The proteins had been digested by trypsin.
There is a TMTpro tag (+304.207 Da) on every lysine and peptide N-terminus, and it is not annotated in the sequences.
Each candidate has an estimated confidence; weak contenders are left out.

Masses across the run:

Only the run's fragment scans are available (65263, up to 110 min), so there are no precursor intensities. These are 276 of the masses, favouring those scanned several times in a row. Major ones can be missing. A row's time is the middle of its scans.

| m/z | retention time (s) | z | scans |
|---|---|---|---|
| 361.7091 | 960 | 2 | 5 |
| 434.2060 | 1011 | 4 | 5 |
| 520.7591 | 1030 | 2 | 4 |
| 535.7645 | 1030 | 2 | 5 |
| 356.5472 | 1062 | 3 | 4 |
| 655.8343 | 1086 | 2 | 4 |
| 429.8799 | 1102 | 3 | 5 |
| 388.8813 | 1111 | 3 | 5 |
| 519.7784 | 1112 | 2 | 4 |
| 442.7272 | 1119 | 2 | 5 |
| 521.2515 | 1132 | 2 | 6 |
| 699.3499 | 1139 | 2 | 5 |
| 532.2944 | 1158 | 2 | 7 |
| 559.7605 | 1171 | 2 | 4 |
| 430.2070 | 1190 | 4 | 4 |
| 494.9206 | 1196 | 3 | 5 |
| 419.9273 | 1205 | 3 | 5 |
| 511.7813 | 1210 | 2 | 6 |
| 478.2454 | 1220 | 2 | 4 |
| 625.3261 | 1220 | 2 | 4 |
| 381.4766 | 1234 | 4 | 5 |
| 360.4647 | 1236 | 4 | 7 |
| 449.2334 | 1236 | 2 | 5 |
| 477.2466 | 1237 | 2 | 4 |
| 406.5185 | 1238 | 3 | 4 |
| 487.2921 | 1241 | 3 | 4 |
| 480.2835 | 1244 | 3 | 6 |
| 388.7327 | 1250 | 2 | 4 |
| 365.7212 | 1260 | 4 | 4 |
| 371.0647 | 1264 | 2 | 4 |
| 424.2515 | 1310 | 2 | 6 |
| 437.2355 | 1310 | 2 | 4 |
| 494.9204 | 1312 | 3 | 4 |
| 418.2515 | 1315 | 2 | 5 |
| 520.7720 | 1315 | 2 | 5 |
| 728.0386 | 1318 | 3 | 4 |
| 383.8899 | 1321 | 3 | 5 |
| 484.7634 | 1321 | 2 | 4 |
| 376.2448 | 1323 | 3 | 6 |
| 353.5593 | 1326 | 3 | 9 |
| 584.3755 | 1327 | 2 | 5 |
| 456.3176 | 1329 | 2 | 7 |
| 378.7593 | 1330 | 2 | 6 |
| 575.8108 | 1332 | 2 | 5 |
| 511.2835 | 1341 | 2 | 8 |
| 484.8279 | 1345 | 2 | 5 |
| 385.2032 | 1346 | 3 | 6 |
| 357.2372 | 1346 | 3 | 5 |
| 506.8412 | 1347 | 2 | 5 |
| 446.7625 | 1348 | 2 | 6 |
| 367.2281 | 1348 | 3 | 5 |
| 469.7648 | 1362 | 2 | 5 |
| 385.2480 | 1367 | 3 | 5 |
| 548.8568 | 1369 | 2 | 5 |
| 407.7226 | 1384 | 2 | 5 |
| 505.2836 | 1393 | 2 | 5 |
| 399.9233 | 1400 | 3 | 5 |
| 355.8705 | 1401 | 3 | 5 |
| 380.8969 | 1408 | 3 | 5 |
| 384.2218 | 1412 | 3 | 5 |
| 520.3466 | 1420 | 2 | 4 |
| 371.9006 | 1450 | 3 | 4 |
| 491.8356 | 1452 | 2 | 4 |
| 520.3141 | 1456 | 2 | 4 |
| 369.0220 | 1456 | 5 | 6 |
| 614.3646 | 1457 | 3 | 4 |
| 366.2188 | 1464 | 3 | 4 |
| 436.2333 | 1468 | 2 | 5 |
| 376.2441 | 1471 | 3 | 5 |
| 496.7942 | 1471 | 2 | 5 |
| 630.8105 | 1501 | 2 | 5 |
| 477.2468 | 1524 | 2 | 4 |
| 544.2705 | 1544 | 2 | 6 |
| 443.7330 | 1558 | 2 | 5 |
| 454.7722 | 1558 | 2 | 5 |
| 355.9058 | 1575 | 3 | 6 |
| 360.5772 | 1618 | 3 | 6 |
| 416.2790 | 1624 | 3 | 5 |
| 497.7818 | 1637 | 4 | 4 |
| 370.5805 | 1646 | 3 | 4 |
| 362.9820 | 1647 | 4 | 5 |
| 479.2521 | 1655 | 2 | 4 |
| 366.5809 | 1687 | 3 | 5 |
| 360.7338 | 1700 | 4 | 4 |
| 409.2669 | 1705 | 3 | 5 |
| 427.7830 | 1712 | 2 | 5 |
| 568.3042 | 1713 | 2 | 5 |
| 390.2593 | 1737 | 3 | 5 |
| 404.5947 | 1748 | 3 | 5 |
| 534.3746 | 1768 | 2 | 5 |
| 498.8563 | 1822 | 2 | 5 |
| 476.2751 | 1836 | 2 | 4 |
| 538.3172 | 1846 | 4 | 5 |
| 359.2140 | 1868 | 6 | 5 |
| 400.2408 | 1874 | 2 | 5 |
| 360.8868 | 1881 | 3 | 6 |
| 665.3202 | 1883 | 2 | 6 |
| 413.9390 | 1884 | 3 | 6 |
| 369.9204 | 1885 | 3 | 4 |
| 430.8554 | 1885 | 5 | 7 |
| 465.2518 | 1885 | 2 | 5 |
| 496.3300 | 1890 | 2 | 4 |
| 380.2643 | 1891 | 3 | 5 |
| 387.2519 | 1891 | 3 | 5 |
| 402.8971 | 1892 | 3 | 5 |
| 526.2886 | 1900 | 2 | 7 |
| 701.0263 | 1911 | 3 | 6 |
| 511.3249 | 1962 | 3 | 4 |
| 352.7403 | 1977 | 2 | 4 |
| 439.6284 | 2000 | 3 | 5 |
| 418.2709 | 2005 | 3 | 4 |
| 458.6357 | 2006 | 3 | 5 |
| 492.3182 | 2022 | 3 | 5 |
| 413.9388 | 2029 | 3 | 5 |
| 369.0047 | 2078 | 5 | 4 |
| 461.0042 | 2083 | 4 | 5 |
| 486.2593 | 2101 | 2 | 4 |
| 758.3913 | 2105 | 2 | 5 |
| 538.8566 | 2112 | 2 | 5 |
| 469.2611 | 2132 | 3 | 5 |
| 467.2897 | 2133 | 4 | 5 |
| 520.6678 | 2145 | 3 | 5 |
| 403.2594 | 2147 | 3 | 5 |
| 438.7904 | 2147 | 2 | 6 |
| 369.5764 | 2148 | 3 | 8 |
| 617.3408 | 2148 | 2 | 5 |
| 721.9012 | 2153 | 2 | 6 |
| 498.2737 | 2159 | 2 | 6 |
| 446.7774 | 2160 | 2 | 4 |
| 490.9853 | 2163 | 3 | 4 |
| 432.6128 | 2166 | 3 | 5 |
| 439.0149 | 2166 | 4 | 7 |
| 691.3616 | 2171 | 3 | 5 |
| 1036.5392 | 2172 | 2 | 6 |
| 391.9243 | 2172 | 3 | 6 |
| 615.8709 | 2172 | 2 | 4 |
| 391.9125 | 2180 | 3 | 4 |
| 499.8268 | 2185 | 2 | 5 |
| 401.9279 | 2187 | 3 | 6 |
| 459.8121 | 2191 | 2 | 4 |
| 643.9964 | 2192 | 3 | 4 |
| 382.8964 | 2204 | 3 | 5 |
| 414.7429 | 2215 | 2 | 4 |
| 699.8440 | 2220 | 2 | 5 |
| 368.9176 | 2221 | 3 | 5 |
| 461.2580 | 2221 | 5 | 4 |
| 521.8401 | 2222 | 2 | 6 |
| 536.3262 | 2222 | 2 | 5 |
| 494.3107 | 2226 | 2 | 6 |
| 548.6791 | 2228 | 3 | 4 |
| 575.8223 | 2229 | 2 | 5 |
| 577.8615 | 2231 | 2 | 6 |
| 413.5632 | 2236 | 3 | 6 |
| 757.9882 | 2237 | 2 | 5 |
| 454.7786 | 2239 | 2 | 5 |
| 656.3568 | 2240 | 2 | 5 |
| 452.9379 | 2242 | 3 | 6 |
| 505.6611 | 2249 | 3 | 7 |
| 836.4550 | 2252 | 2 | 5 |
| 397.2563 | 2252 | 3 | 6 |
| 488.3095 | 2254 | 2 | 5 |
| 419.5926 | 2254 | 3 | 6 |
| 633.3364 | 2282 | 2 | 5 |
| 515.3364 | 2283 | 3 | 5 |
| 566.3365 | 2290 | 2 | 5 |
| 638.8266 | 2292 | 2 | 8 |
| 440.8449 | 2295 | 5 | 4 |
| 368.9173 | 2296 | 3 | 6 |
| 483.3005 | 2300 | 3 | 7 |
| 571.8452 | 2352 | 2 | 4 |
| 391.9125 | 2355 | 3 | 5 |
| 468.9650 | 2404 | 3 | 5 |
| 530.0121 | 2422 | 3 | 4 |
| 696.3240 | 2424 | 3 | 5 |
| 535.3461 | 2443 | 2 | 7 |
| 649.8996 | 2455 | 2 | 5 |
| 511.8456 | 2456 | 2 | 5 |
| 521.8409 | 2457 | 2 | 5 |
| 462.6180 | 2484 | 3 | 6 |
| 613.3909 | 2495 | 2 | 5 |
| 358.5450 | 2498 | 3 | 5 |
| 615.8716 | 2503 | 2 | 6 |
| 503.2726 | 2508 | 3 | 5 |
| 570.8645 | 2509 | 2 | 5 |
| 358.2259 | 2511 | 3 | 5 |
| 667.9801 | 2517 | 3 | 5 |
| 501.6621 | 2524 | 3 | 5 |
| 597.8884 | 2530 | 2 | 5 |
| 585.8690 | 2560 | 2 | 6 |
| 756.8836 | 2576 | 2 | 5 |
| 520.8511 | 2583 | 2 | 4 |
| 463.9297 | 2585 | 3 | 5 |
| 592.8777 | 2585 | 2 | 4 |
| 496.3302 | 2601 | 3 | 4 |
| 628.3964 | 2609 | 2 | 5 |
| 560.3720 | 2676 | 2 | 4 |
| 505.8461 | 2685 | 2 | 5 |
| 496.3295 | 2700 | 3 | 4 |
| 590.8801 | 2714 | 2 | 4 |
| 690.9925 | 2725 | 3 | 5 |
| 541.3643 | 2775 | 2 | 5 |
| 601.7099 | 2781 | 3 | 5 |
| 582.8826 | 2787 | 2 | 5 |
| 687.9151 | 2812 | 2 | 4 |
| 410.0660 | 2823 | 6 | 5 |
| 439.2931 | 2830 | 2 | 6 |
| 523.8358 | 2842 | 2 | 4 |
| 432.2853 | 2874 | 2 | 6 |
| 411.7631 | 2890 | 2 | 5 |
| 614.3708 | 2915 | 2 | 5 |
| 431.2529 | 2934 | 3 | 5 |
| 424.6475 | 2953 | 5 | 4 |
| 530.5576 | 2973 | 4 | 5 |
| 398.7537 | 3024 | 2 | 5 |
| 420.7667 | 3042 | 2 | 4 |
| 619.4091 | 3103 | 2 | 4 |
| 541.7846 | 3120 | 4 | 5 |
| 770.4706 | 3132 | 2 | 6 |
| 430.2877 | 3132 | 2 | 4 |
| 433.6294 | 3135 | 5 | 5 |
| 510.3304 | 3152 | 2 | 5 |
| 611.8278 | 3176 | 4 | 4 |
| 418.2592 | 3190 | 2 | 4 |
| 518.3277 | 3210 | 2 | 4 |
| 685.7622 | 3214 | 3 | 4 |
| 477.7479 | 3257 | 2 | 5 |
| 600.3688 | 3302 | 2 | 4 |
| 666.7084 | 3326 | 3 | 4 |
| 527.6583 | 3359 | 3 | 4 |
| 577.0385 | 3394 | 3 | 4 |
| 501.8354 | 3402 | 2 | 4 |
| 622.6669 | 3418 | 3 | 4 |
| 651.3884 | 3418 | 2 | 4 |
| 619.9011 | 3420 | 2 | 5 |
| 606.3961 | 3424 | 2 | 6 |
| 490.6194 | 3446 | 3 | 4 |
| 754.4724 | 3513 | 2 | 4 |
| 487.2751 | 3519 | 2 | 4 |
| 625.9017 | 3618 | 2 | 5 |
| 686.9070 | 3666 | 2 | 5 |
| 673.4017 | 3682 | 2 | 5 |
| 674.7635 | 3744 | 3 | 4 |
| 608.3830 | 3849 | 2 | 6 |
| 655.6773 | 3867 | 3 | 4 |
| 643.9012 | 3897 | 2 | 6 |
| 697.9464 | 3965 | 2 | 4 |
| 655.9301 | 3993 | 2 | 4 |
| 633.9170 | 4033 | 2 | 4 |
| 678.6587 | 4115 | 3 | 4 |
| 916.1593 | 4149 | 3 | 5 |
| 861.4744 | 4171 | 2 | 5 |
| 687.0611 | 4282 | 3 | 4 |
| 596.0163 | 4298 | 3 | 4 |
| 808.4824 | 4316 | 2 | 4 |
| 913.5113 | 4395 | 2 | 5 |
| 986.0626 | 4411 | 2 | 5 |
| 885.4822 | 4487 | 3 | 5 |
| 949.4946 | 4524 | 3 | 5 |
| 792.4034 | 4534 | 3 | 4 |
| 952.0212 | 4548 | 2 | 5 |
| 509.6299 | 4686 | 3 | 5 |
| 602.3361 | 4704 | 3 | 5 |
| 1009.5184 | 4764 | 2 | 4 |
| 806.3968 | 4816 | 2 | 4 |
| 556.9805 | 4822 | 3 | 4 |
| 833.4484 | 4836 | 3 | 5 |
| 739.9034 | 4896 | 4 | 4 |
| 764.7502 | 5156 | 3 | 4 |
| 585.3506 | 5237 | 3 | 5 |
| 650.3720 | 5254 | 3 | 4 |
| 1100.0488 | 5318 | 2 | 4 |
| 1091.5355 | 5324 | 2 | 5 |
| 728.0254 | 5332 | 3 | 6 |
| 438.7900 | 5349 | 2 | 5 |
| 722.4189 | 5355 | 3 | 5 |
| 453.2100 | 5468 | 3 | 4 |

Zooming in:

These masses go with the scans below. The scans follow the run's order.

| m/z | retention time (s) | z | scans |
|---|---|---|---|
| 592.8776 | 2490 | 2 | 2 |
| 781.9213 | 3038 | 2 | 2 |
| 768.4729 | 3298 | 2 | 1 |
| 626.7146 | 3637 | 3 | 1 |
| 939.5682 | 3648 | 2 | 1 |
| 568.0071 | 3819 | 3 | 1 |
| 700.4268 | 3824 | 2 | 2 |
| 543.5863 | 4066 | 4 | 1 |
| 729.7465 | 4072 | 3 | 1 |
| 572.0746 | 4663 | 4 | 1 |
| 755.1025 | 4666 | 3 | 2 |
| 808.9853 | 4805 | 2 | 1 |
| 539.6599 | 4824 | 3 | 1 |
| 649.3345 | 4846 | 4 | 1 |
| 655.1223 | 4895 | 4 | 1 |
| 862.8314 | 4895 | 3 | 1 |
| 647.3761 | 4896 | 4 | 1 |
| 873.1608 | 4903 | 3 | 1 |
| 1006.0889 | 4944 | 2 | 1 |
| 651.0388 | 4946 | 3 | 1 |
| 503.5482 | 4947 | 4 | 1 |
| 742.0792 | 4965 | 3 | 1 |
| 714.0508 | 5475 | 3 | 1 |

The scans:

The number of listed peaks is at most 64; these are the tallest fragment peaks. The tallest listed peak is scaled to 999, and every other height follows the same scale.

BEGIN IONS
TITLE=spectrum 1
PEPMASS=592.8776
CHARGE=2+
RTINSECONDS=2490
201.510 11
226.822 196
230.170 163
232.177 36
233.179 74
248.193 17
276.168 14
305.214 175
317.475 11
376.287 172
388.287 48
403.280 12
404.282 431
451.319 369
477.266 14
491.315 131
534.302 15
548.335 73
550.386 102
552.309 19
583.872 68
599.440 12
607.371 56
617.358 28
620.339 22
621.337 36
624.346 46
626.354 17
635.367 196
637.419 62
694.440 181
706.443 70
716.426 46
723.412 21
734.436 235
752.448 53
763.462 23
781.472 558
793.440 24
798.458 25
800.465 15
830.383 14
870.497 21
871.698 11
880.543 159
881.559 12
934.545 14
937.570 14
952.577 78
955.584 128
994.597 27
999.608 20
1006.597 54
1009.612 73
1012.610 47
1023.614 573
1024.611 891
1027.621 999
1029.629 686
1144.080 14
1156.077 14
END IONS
Ion assignments: -
First choice: unassigned

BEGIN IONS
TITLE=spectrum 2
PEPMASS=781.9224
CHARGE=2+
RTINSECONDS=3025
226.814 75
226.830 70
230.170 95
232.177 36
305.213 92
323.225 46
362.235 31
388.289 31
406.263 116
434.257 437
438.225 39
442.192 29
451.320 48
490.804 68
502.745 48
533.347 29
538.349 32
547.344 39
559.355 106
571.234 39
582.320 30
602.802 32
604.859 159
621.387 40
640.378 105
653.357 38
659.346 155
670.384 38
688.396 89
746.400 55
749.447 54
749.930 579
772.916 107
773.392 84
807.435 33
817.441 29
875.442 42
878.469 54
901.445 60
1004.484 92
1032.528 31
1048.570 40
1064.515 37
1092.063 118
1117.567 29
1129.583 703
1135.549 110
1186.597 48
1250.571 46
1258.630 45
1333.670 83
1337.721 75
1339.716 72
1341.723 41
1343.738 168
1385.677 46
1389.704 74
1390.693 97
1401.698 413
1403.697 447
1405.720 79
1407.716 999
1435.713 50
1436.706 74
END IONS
Ion assignments:
1129.583: y10
434.257: b1
406.263: a1
772.916: parent-H2O++
559.355: y5
305.213: intact tag
1004.484: b6
688.396: y6
746.400: b4
1186.597: b8-H2O
875.442: b5
571.234: internal PSQEE
670.384: y6-H2O
1032.528: y9
1117.567: b7
442.192: internal PSQE
817.441: y7
First choice: Q[+0.9840]PSQEELSIAR 0.99

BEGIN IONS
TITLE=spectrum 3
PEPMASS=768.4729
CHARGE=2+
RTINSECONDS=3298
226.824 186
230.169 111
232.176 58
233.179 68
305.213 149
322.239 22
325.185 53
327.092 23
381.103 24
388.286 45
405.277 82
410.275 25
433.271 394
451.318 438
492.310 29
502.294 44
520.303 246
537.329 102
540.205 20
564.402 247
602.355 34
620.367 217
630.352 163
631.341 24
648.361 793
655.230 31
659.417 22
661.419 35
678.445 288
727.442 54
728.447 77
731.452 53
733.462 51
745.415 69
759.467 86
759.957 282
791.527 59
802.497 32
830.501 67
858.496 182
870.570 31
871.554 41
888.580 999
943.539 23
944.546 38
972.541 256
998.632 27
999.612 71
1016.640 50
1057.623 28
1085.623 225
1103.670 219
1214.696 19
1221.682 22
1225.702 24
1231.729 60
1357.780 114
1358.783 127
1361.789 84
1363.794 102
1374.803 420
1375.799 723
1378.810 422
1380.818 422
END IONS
Ion assignments:
888.580: y5
648.361: b3
451.318: y1
433.271: b1
678.445: y3
759.957: parent-NH3++
972.541: b6
564.402: y2
520.303: b2
1085.623: b7
1103.670: y7
620.367: a3
858.496: b5
630.352: b3-H2O
305.213: intact tag
759.467: parent-H2O++
405.277: a1
999.612: y6-NH3
745.415: b4
830.501: a5
791.527: y4
325.185: internal PLN
1016.640: y6
502.294: b2-H2O
871.554: y5-NH3
944.546: a6
661.419: y3-NH3
492.310: a2
1057.623: a7
631.341: b3-NH3
First choice: QSQPLNLK 0.99

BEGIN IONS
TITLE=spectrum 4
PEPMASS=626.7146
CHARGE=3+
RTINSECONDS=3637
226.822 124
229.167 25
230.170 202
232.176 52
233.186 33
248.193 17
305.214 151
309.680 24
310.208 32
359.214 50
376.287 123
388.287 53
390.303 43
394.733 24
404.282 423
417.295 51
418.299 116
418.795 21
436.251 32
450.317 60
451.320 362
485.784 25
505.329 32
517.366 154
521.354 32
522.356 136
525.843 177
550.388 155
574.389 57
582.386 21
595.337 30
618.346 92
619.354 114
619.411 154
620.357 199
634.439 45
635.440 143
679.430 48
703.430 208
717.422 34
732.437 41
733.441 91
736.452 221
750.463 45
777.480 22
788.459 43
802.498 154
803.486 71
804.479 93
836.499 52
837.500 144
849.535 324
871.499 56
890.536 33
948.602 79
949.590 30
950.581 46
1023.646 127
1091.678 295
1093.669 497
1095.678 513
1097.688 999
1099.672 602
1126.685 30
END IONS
Ion assignments:
451.320: y1
619.411: y3
305.214: intact tag
522.356: y2
871.499: b6-H2O
788.459: b5
717.422: b4
310.208: y3++
505.329: y2-NH3
777.480: y5
First choice: QGQVATVLSAPAK 0.90

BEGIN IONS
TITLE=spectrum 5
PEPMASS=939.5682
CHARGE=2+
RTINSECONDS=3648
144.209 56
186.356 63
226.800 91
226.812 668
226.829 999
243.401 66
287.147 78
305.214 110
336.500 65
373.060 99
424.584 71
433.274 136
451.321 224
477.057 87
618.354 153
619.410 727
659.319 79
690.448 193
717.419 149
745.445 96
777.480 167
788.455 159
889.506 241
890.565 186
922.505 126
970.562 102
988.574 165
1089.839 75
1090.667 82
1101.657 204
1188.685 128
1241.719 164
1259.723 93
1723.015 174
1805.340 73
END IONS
Same neutral mass as scan 4, in a different charge state and at about the same time. The peaks in common include that scan's b4, b5, y1, y3 and y5.
Ion assignments:
619.410: y3
889.506: b6
451.321: y1
1101.657: b8
690.448: y4
890.565: y6
777.480: y5
988.574: b7
1241.719: b10-H2O
788.455: b5
618.354: b3
717.419: b4
433.274: b1
1188.685: b9
305.214: intact tag
970.562: b7-H2O
1259.723: b10
1090.667: y8
First choice: QGQVATVLSAPAK 0.99

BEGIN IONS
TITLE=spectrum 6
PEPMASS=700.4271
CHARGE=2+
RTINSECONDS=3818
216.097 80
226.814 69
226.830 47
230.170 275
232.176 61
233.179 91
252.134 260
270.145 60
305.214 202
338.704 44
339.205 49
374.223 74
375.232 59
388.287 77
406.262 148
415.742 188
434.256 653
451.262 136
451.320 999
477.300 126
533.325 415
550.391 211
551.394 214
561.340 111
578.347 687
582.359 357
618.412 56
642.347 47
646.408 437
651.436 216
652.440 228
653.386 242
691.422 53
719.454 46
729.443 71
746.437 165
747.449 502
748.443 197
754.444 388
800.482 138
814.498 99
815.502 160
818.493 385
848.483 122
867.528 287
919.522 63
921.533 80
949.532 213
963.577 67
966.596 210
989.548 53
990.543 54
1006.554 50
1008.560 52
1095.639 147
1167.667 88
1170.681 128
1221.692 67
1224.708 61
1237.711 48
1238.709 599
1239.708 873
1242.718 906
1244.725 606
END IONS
Ion assignments:
451.320: y1
434.256: b1
747.449: b4
646.408: b3
533.325: b2
754.444: y4
818.493: b5
582.359: y2
867.528: y5
949.532: b6
966.596: y6
305.214: intact tag
406.262: a1
800.482: b5-H2O
921.533: a6
729.443: b4-H2O
618.412: a3
691.422: parent-H2O++
First choice: EVLTAMK 0.99

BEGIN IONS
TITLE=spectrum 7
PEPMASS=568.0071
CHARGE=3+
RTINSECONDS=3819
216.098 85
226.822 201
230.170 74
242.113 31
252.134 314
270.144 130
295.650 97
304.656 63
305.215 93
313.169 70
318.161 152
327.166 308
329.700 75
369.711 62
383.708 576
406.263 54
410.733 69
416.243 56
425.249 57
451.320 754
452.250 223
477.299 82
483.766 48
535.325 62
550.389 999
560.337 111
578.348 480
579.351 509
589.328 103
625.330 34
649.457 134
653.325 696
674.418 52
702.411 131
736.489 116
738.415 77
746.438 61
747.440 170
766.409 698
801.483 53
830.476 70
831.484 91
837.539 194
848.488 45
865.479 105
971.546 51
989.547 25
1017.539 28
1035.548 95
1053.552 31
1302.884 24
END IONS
Ion assignments:
550.389: y2
451.320: y1
766.409: b4
653.325: b3
452.250: b1
837.539: y5
649.457: y3
702.411: b4-CH4SO
736.489: y4
865.479: b5
589.328: b3-CH4SO
1035.548: b7-H2O
305.215: intact tag
738.415: a4
801.483: b5-CH4SO
625.330: a3
1053.552: b7
First choice: M[+15.9949]SNLVTSVVK 0.99

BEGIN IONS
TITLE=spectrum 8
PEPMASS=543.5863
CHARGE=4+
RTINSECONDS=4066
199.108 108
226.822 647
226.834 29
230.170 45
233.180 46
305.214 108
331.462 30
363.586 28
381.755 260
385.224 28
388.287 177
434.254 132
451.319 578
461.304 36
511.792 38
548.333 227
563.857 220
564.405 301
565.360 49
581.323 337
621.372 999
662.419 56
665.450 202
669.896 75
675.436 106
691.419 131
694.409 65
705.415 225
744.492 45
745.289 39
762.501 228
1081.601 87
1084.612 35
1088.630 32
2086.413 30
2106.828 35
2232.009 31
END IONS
Ion assignments:
621.372: b5++
451.319: y1
581.323: b2
564.405: y2
381.755: y4++
762.501: y4
548.333: internal KD
705.415: b7++
563.857: b4++
665.450: y3
434.254: b1
305.214: intact tag
199.108: internal PT
669.896: b6++
694.409: b3
744.492: y4-H2O
First choice: EFIKDPAPTLK 0.99

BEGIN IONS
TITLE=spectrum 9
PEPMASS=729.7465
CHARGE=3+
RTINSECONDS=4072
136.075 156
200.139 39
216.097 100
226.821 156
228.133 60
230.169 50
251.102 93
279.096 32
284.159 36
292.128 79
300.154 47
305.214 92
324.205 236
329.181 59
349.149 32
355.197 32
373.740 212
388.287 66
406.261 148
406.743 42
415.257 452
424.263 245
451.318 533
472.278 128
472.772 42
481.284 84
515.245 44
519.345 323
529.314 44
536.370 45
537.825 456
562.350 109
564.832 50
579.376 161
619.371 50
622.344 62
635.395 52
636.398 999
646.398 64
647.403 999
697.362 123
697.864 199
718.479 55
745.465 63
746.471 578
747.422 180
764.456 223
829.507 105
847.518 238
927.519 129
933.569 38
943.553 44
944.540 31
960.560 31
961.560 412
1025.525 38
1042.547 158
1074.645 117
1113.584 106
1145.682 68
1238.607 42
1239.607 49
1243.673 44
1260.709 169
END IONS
Ion assignments:
647.403: b3
636.398: y3
746.471: b4
451.318: y1
961.560: b6
519.345: b2
847.518: b5
764.456: y4
1260.709: b9
579.376: y2
1042.547: y6
136.075: imm. Y
406.261: b1
927.519: y5
1074.645: b7
562.350: y2-NH3
1113.584: y7
829.507: b5-H2O
216.097: internal TN
251.102: internal DY-CO
305.214: intact tag
292.128: internal YQ
1145.682: b8
228.133: internal QV
329.181: internal QVT
718.479: a4
619.371: y3-NH3
300.154: internal LAD
1243.673: b9-NH3
943.553: b6-H2O
200.139: internal QV-CO
933.569: a6
1025.525: y6-NH3
349.149: internal YQG
279.096: internal DY
944.540: b6-NH3
First choice: TLQVTNLADYQGQK 0.99

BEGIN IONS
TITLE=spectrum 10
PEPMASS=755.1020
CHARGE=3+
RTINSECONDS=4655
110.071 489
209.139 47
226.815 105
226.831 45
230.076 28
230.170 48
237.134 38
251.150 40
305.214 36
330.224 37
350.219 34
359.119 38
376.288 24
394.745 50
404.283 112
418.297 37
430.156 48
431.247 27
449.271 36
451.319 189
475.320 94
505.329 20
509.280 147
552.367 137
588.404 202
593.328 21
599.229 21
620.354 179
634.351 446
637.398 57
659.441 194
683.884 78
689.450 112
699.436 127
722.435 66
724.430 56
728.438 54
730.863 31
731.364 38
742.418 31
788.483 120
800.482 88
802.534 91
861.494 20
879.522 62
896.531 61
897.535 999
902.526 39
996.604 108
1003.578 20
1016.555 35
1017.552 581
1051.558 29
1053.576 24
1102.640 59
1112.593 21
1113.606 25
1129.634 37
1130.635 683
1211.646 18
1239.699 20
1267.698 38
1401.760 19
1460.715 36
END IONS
Ion assignments:
897.535: y5
1130.635: b8
1017.552: b7
110.071: imm. H
634.351: b9++
588.404: b3
659.441: b4
451.319: y1
552.367: y2
699.436: y3
788.483: b5
404.283: b1
996.604: y6
475.320: b2
800.482: y4
683.884: b10++
879.522: y5-H2O
1102.640: a8
430.156: internal AEND
209.139: internal HV-CO
251.150: internal LH
902.526: b6
237.134: internal HV
1267.698: b9
359.119: internal END
449.271: y5++
305.214: intact tag
350.219: y3++
230.076: internal ND
1113.606: b8-NH3
376.288: a1
1239.699: a9
First choice: VALAENDLHVPTFTK 0.99
Apparently also in the isolation window: ISLALPGEAEDHSWK [z=3] - b2 505.329, y2 637.398, b4 689.450, y3 724.430, b5 802.534, y4 861.494

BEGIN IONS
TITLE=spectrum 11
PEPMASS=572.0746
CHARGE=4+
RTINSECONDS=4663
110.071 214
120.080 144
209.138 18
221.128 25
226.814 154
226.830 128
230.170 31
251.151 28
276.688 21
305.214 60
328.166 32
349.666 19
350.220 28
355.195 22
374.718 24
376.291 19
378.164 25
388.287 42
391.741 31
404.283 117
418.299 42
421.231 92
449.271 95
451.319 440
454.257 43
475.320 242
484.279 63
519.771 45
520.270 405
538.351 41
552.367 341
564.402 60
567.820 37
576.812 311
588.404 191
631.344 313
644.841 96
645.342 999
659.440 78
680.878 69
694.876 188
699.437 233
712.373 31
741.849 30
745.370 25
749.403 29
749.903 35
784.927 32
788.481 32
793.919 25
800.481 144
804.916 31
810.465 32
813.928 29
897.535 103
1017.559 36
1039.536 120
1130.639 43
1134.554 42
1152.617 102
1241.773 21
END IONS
Relative to scan 10, the neutral mass is about 21.99 Da heavier. Recurring here: scan 10's b5, y1, y2, y3, y3++, y4, y5 and y5++. Shifted by that mass, divided by the ion's charge: scan 10's b7 to 1039.536, b8 to 1152.617, b9++ to 645.342, b10++ to 694.876.
Ion assignments:
645.342: b9++
451.319: y1
552.367: y2
475.320: b2
699.437: y3
110.071: imm. H
588.404: b3
694.876: b10++
120.080: imm. F
800.481: y4
1039.536: b7
404.283: b1
897.535: y5
1152.617: b8
449.271: y5++
659.440: b4
305.214: intact tag
567.820: parent-NH3++++
749.903: y10++ M+1
784.927: b12-H2O++
788.481: b5
804.916: y11-H2O++
391.741: y4-H2O++
813.928: y11++
749.403: y10++
350.220: y3++
251.151: internal LH
793.919: b12++
276.688: y2++
376.291: a1
First choice: VALAENDLHVPTFTK with a sodium ion in place of a proton (+21.982 Da); the site is not settled 0.90

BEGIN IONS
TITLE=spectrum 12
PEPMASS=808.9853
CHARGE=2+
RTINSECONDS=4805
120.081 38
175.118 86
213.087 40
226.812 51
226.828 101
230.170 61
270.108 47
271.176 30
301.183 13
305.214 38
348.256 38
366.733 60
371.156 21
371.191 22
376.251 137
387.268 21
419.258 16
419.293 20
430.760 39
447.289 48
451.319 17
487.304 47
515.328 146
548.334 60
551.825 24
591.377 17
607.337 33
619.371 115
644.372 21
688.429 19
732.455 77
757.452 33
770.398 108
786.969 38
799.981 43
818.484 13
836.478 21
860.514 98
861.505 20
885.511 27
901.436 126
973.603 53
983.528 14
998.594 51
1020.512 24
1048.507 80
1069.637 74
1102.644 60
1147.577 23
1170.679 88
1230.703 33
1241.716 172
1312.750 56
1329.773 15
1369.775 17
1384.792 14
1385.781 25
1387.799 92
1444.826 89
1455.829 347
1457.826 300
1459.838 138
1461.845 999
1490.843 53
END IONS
Ion assignments:
1241.716: y11
515.328: y4
376.251: b1
619.371: b4
860.514: b6
1170.679: y10
175.118: y1
732.455: b5
1069.637: y9
548.334: b3
1102.644: b8
1312.750: b10-NH3
973.603: b7
998.594: y8
447.289: b2
799.981: parent-H2O++
348.256: a1
305.214: intact tag
757.452: y6
1230.703: b9
271.176: y2-NH3
885.511: y7
371.191: internal QLE
387.268: y3
644.372: y5
419.293: a2
591.377: a4
1329.773: b10
First choice: AATALQLEQVLR 0.99

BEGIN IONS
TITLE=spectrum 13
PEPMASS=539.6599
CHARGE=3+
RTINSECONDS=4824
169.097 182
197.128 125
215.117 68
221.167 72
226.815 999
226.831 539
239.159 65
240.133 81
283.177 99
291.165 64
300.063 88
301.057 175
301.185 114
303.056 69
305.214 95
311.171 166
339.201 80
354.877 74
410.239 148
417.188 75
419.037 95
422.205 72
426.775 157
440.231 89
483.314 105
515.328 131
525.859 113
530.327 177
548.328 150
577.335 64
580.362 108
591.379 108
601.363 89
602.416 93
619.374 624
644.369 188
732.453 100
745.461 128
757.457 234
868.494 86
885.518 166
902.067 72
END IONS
The same neutral mass as scan 12, at another charge and at about the same time. Shared peaks include scan 12's b3, b4, b5, y4, y5, y6 and y7.
Ion assignments:
619.374: b4
757.457: y6
644.369: y5
530.327: b3-H2O
885.518: y7
548.328: b3
515.328: y4
591.379: a4
732.453: b5
305.214: intact tag
601.363: b4-H2O
868.494: y7-NH3
577.335: y10-NH3++
First choice: AATALQLEQVLR 0.99

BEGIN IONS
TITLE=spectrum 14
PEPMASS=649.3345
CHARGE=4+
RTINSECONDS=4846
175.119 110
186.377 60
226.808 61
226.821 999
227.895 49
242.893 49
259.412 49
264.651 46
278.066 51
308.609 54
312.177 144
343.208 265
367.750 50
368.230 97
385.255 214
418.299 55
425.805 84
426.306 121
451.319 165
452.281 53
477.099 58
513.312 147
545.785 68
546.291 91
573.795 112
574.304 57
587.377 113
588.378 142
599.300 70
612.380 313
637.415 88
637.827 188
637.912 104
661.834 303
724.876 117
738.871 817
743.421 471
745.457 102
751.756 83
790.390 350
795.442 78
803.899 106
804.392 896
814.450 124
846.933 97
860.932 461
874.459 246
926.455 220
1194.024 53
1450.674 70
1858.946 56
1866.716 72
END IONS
Ion assignments:
804.392: b13++
738.871: b12++
743.421: y6
860.932: b14++
612.380: y5
661.834: b10++
874.459: y7
926.455: b15++
385.255: y3
513.312: y4
175.119: y1
803.899: y15++
368.230: y3-NH3
First choice: TVDDRPYGGGPGMLMMVQPLR 0.99

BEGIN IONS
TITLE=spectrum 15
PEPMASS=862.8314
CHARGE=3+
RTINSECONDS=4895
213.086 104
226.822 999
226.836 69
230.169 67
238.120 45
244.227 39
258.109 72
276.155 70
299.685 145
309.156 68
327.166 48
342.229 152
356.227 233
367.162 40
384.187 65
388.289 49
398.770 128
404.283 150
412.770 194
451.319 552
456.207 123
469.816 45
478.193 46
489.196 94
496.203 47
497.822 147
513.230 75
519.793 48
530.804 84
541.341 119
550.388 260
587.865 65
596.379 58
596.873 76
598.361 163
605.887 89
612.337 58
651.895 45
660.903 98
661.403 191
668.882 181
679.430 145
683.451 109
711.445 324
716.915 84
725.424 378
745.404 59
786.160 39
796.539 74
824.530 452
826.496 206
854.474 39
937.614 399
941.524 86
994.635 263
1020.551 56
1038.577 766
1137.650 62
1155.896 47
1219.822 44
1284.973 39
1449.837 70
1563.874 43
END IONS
Ion assignments:
1038.577: y6
451.319: y1
824.530: b5
937.614: b6
725.424: b11++
711.445: b4
994.635: b7
550.388: y2
356.227: b4++
826.496: y4
412.770: b5++
598.361: b3
404.283: b1
497.822: b7++
299.685: b3++
679.430: y3
456.207: internal PTQE
541.341: b2
683.451: a4
213.086: internal PD
660.903: b10++
489.196: internal PDFE
941.524: y5
716.915: b11-NH3++
596.873: b9++
796.539: a5
258.109: internal QE
1449.837: b11
309.156: internal PTQ-H2O
384.187: internal GPTQ
587.865: b9-H2O++
1137.650: y7
327.166: internal PTQ
519.793: y6++
651.895: b10-H2O++
First choice: VHGLILGPTQEVPDFEVK 0.99

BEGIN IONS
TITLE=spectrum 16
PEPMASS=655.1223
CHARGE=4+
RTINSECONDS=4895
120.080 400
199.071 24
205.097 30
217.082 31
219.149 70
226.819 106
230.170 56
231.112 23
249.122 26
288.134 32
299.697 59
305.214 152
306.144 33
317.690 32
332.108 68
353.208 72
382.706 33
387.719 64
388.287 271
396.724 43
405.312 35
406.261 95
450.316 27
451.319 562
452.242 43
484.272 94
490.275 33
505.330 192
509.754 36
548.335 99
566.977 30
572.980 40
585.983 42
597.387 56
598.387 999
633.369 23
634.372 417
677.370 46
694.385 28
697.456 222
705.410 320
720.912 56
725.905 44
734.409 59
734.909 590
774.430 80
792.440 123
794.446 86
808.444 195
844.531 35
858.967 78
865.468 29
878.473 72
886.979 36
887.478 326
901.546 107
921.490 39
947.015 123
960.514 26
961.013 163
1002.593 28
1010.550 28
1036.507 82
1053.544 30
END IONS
Ion assignments:
598.387: y2
734.909: b8++
451.319: y1
634.372: b3
120.080: imm. F
887.478: b11++
705.410: b4
697.456: y3
808.444: b9++
505.330: b2
961.013: b12++
305.214: intact tag
792.440: b5
901.546: y5
548.335: internal DK
406.261: b1
1036.507: b7
774.430: b5-H2O
858.967: b10++
878.473: b11-H2O++
332.108: internal SED
299.697: y2++
725.905: b8-H2O++
921.490: b6
844.531: y4
306.144: internal FTG
288.134: internal FTG-H2O
217.082: internal SE
205.097: internal GF
1010.550: b13++
1002.593: y6
249.122: internal FT
199.071: internal SE-H2O
231.112: internal FT-H2O
First choice: TVEASEDKFTGFVFK 0.99

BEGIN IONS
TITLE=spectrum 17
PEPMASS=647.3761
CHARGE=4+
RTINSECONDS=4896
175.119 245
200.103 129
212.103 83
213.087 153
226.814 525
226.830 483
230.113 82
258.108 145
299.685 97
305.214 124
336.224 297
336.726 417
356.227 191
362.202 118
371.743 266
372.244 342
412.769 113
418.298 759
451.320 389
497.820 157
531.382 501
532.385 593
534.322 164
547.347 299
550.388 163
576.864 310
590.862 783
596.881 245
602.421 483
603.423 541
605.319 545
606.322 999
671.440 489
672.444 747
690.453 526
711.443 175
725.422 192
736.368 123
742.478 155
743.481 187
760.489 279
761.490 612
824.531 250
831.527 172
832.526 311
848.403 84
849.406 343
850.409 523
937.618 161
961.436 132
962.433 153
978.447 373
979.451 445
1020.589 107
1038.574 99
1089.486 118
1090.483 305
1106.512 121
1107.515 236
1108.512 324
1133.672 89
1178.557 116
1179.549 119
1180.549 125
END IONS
The same neutral mass as scan 15, at another charge and at about the same time. Shared peaks include scan 15's b5, b5++, b6, b7++, b11++, y1, y2 and y6.
Ion assignments:
451.320: y1
824.531: b5
725.422: b11++
356.227: b4++
711.443: b4
550.388: y2
937.618: b6
497.820: b7++
305.214: intact tag
412.769: b5++
1038.574: y6
299.685: b3++
First choice: VHGLILGPTQEVPDFEVK 0.90
Apparently also in the isolation window: LLASAAQENEPFWR [z=3] - y1 175.119, b2 531.382, b3 602.421, y4 605.319, b5 760.489, b6 831.527, y6 848.403

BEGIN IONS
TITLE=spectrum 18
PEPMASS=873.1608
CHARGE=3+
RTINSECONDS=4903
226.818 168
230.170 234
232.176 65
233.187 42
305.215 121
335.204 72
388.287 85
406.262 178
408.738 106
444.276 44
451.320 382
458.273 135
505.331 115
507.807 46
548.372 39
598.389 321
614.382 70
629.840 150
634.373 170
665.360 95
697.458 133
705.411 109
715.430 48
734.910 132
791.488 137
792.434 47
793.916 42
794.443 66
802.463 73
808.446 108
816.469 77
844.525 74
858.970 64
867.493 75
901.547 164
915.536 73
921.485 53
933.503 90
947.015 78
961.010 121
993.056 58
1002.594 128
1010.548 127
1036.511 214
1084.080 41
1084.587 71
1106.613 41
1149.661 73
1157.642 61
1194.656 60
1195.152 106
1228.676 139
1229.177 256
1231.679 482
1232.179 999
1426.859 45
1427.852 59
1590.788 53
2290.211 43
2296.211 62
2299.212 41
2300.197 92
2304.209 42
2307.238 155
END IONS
The same neutral mass as scan 16, in a different charge state and at about the same time. Shared peaks include scan 16's b12++, b13++, y1, y2, y3, y4, y5 and y6.
Ion assignments:
451.320: y1
598.389: y2
1036.511: b7
406.262: b1
634.373: b3
901.547: y5
791.488: y8++
697.458: y3
734.910: b8++
1002.594: y6
1010.548: b13++
961.010: b12++
305.215: intact tag
505.331: b2
705.411: b4
808.446: b9++
867.493: parent-NH3+++
844.525: y4
1149.661: y7
1084.587: b14++ M+1
858.970: b10++
921.485: b6
1084.080: b14++
1106.613: y14++
First choice: TVEASEDKFTGFVFK 0.99

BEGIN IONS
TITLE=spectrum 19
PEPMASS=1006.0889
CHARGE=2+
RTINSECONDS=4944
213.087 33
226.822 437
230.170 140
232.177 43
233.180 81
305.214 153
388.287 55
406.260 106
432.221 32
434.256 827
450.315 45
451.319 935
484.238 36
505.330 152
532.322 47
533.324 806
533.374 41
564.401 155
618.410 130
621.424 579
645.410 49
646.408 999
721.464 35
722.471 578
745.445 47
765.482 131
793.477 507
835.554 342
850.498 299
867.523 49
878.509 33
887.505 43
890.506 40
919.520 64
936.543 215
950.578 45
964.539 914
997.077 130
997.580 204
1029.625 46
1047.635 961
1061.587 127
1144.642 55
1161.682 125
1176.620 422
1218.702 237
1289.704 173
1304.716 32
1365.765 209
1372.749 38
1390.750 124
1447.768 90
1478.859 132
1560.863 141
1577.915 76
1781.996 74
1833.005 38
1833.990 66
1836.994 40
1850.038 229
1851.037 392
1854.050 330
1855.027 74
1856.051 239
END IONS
Ion assignments:
646.408: b3
1047.635: y7
451.319: y1
964.539: b6
434.256: b1
533.324: b2
621.424: y3
722.471: y4
793.477: b4
1176.620: b8
835.554: y5
850.498: b5
1218.702: y9
936.543: a6
1365.765: y10
997.580: parent-NH3++
1289.704: b9
564.401: y2
305.214: intact tag
505.330: a2
1560.863: b12
1478.859: y11
765.482: a4
618.410: a3
997.077: parent-H2O++
1061.587: b7
1161.682: y8
1390.750: b10
406.260: a1
1447.768: b11
1577.915: y12
1144.642: y8-NH3
1029.625: y7-H2O
950.578: y6
1372.749: b10-H2O
484.238: internal PDITG
213.087: internal PD
432.221: internal LFGN
First choice: EVLFGNPDITGIK 0.99

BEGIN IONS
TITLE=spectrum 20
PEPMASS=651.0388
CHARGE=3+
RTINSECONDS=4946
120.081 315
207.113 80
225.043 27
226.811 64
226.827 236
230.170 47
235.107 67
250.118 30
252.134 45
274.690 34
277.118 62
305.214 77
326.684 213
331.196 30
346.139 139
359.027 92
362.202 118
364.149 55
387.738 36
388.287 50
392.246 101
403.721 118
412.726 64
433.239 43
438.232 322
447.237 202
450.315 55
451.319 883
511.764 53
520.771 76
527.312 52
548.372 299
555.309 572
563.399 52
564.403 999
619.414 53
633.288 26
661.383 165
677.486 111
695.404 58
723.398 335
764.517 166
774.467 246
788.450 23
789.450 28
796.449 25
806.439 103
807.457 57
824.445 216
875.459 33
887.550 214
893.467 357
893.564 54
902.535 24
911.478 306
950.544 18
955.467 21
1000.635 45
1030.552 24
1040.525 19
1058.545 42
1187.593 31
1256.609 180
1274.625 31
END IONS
Ion assignments:
564.403: y2
451.319: y1
555.309: b2
893.467: b6-H2O
723.398: b4
120.081: imm. F
911.478: b6
824.445: b5
1256.609: b9-H2O
764.517: y4
346.139: internal SFE-H2O
677.486: y3
806.439: b5-H2O
392.246: b1
207.113: internal SF-CO
305.214: intact tag
235.107: internal SF
277.118: internal FE
695.404: a4
364.149: internal SFE
893.564: y5
527.312: a2
1058.545: b7
1187.593: b8
1274.625: b9
633.288: internal PATSFE
796.449: a5
1030.552: a7
First choice: SYPATSFESILK 0.99
Apparently also in the isolation window: QLDLLITTEAPK [z=3] - y2 548.372, b3 661.383, b4 774.467, b5 887.550, y6 950.544, b6 1000.635

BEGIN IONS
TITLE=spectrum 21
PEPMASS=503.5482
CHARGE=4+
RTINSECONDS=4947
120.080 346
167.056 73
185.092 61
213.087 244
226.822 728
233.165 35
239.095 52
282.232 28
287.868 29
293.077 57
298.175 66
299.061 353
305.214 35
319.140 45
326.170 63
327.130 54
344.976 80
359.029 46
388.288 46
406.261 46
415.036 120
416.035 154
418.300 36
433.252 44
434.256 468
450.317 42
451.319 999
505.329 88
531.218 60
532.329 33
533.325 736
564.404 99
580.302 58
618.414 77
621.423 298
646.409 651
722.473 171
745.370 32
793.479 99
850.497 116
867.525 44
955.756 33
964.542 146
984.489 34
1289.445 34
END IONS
Same neutral mass as scan 19, at another charge and at about the same time. The peaks in common include scan 19's b3, b4, b5, b6, y1, y2, y3 and y4.
Ion assignments:
451.319: y1
533.325: b2
646.409: b3
434.256: b1
120.080: imm. F
621.423: y3
213.087: internal PD
722.473: y4
964.542: b6
850.497: b5
564.404: y2
793.479: b4
505.329: a2
618.414: a3
326.170: internal PDI
185.092: internal PD-CO
327.130: internal NPD
406.261: a1
319.140: internal FGN
305.214: intact tag
First choice: EVLFGNPDITGIK 0.99

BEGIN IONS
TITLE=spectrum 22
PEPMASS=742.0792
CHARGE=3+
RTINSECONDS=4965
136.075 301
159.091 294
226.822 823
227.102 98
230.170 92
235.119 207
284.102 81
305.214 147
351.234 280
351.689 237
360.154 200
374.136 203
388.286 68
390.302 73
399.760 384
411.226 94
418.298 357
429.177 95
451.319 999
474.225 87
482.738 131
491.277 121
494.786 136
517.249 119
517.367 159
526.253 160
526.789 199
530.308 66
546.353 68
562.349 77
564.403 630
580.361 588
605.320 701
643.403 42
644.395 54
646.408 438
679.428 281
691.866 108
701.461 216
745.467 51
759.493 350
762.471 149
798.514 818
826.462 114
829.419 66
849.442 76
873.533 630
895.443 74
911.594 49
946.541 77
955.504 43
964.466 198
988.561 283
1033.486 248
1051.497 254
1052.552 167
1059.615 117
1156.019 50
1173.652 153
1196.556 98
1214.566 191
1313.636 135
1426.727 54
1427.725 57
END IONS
Ion assignments:
451.319: y1
798.514: y4
605.320: b3
564.403: y2
399.760: y4++
136.075: imm. Y
351.234: y3++
1051.497: b7
1033.486: b7-H2O
701.461: y3
235.119: internal PH
360.154: internal PFD
964.466: b6
1214.566: b8
305.214: intact tag
1313.636: b9
491.277: b2
1196.556: b8-H2O
849.442: b5
1427.725: b10 M+1
1426.727: b10
911.594: y5
First choice: GENPFDSYVLPHLK 0.99

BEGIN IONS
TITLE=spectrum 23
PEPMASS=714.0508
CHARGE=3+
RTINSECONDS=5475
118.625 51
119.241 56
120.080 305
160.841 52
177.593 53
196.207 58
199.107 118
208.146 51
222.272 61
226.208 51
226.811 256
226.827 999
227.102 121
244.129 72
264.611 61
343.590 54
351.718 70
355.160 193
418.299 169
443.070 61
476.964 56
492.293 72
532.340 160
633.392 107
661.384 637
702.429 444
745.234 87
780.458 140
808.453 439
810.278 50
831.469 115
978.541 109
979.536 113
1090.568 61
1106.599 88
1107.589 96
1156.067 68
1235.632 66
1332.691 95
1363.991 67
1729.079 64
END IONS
Ion assignments:
661.384: b3
702.429: y6
808.453: b4
120.080: imm. F
355.160: internal PEQ
418.299: b1
532.340: b2
780.458: a4
227.102: internal PE
199.107: internal PE-CO
831.469: y7
979.536: y8 M+1
978.541: y8
633.392: a3
1332.691: y11
1106.599: y9
492.293: y4
351.718: y6++
1235.632: y10
First choice: LNEFPEQFEPLFGLR 0.99

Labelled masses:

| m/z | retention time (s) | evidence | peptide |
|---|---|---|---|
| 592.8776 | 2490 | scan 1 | unknown |
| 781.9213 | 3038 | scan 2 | Q[+0.9840]PSQEELSIAR |
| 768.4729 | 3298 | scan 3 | QSQPLNLK |
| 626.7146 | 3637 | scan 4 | QGQVATVLSAPAK |
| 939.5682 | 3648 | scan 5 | QGQVATVLSAPAK |
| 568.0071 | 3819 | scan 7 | M[+15.9949]SNLVTSVVK |
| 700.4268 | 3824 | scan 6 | EVLTAMK |
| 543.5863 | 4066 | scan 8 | EFIKDPAPTLK |
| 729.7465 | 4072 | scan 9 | TLQVTNLADYQGQK |
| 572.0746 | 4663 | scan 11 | VALAENDLHVPTFTK with a sodium ion in place of a proton (+21.982 Da); the site is not settled |
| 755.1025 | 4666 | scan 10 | VALAENDLHVPTFTK |
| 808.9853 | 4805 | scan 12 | AATALQLEQVLR |
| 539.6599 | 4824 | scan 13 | AATALQLEQVLR |
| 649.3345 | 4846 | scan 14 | TVDDRPYGGGPGMLMMVQPLR |
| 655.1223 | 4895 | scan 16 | TVEASEDKFTGFVFK |
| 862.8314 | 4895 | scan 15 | VHGLILGPTQEVPDFEVK |
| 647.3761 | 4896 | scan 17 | VHGLILGPTQEVPDFEVK |
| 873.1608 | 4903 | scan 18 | TVEASEDKFTGFVFK |
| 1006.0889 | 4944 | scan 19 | EVLFGNPDITGIK |
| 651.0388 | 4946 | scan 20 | SYPATSFESILK |
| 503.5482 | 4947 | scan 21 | EVLFGNPDITGIK |
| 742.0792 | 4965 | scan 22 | GENPFDSYVLPHLK |
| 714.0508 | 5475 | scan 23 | LNEFPEQFEPLFGLR |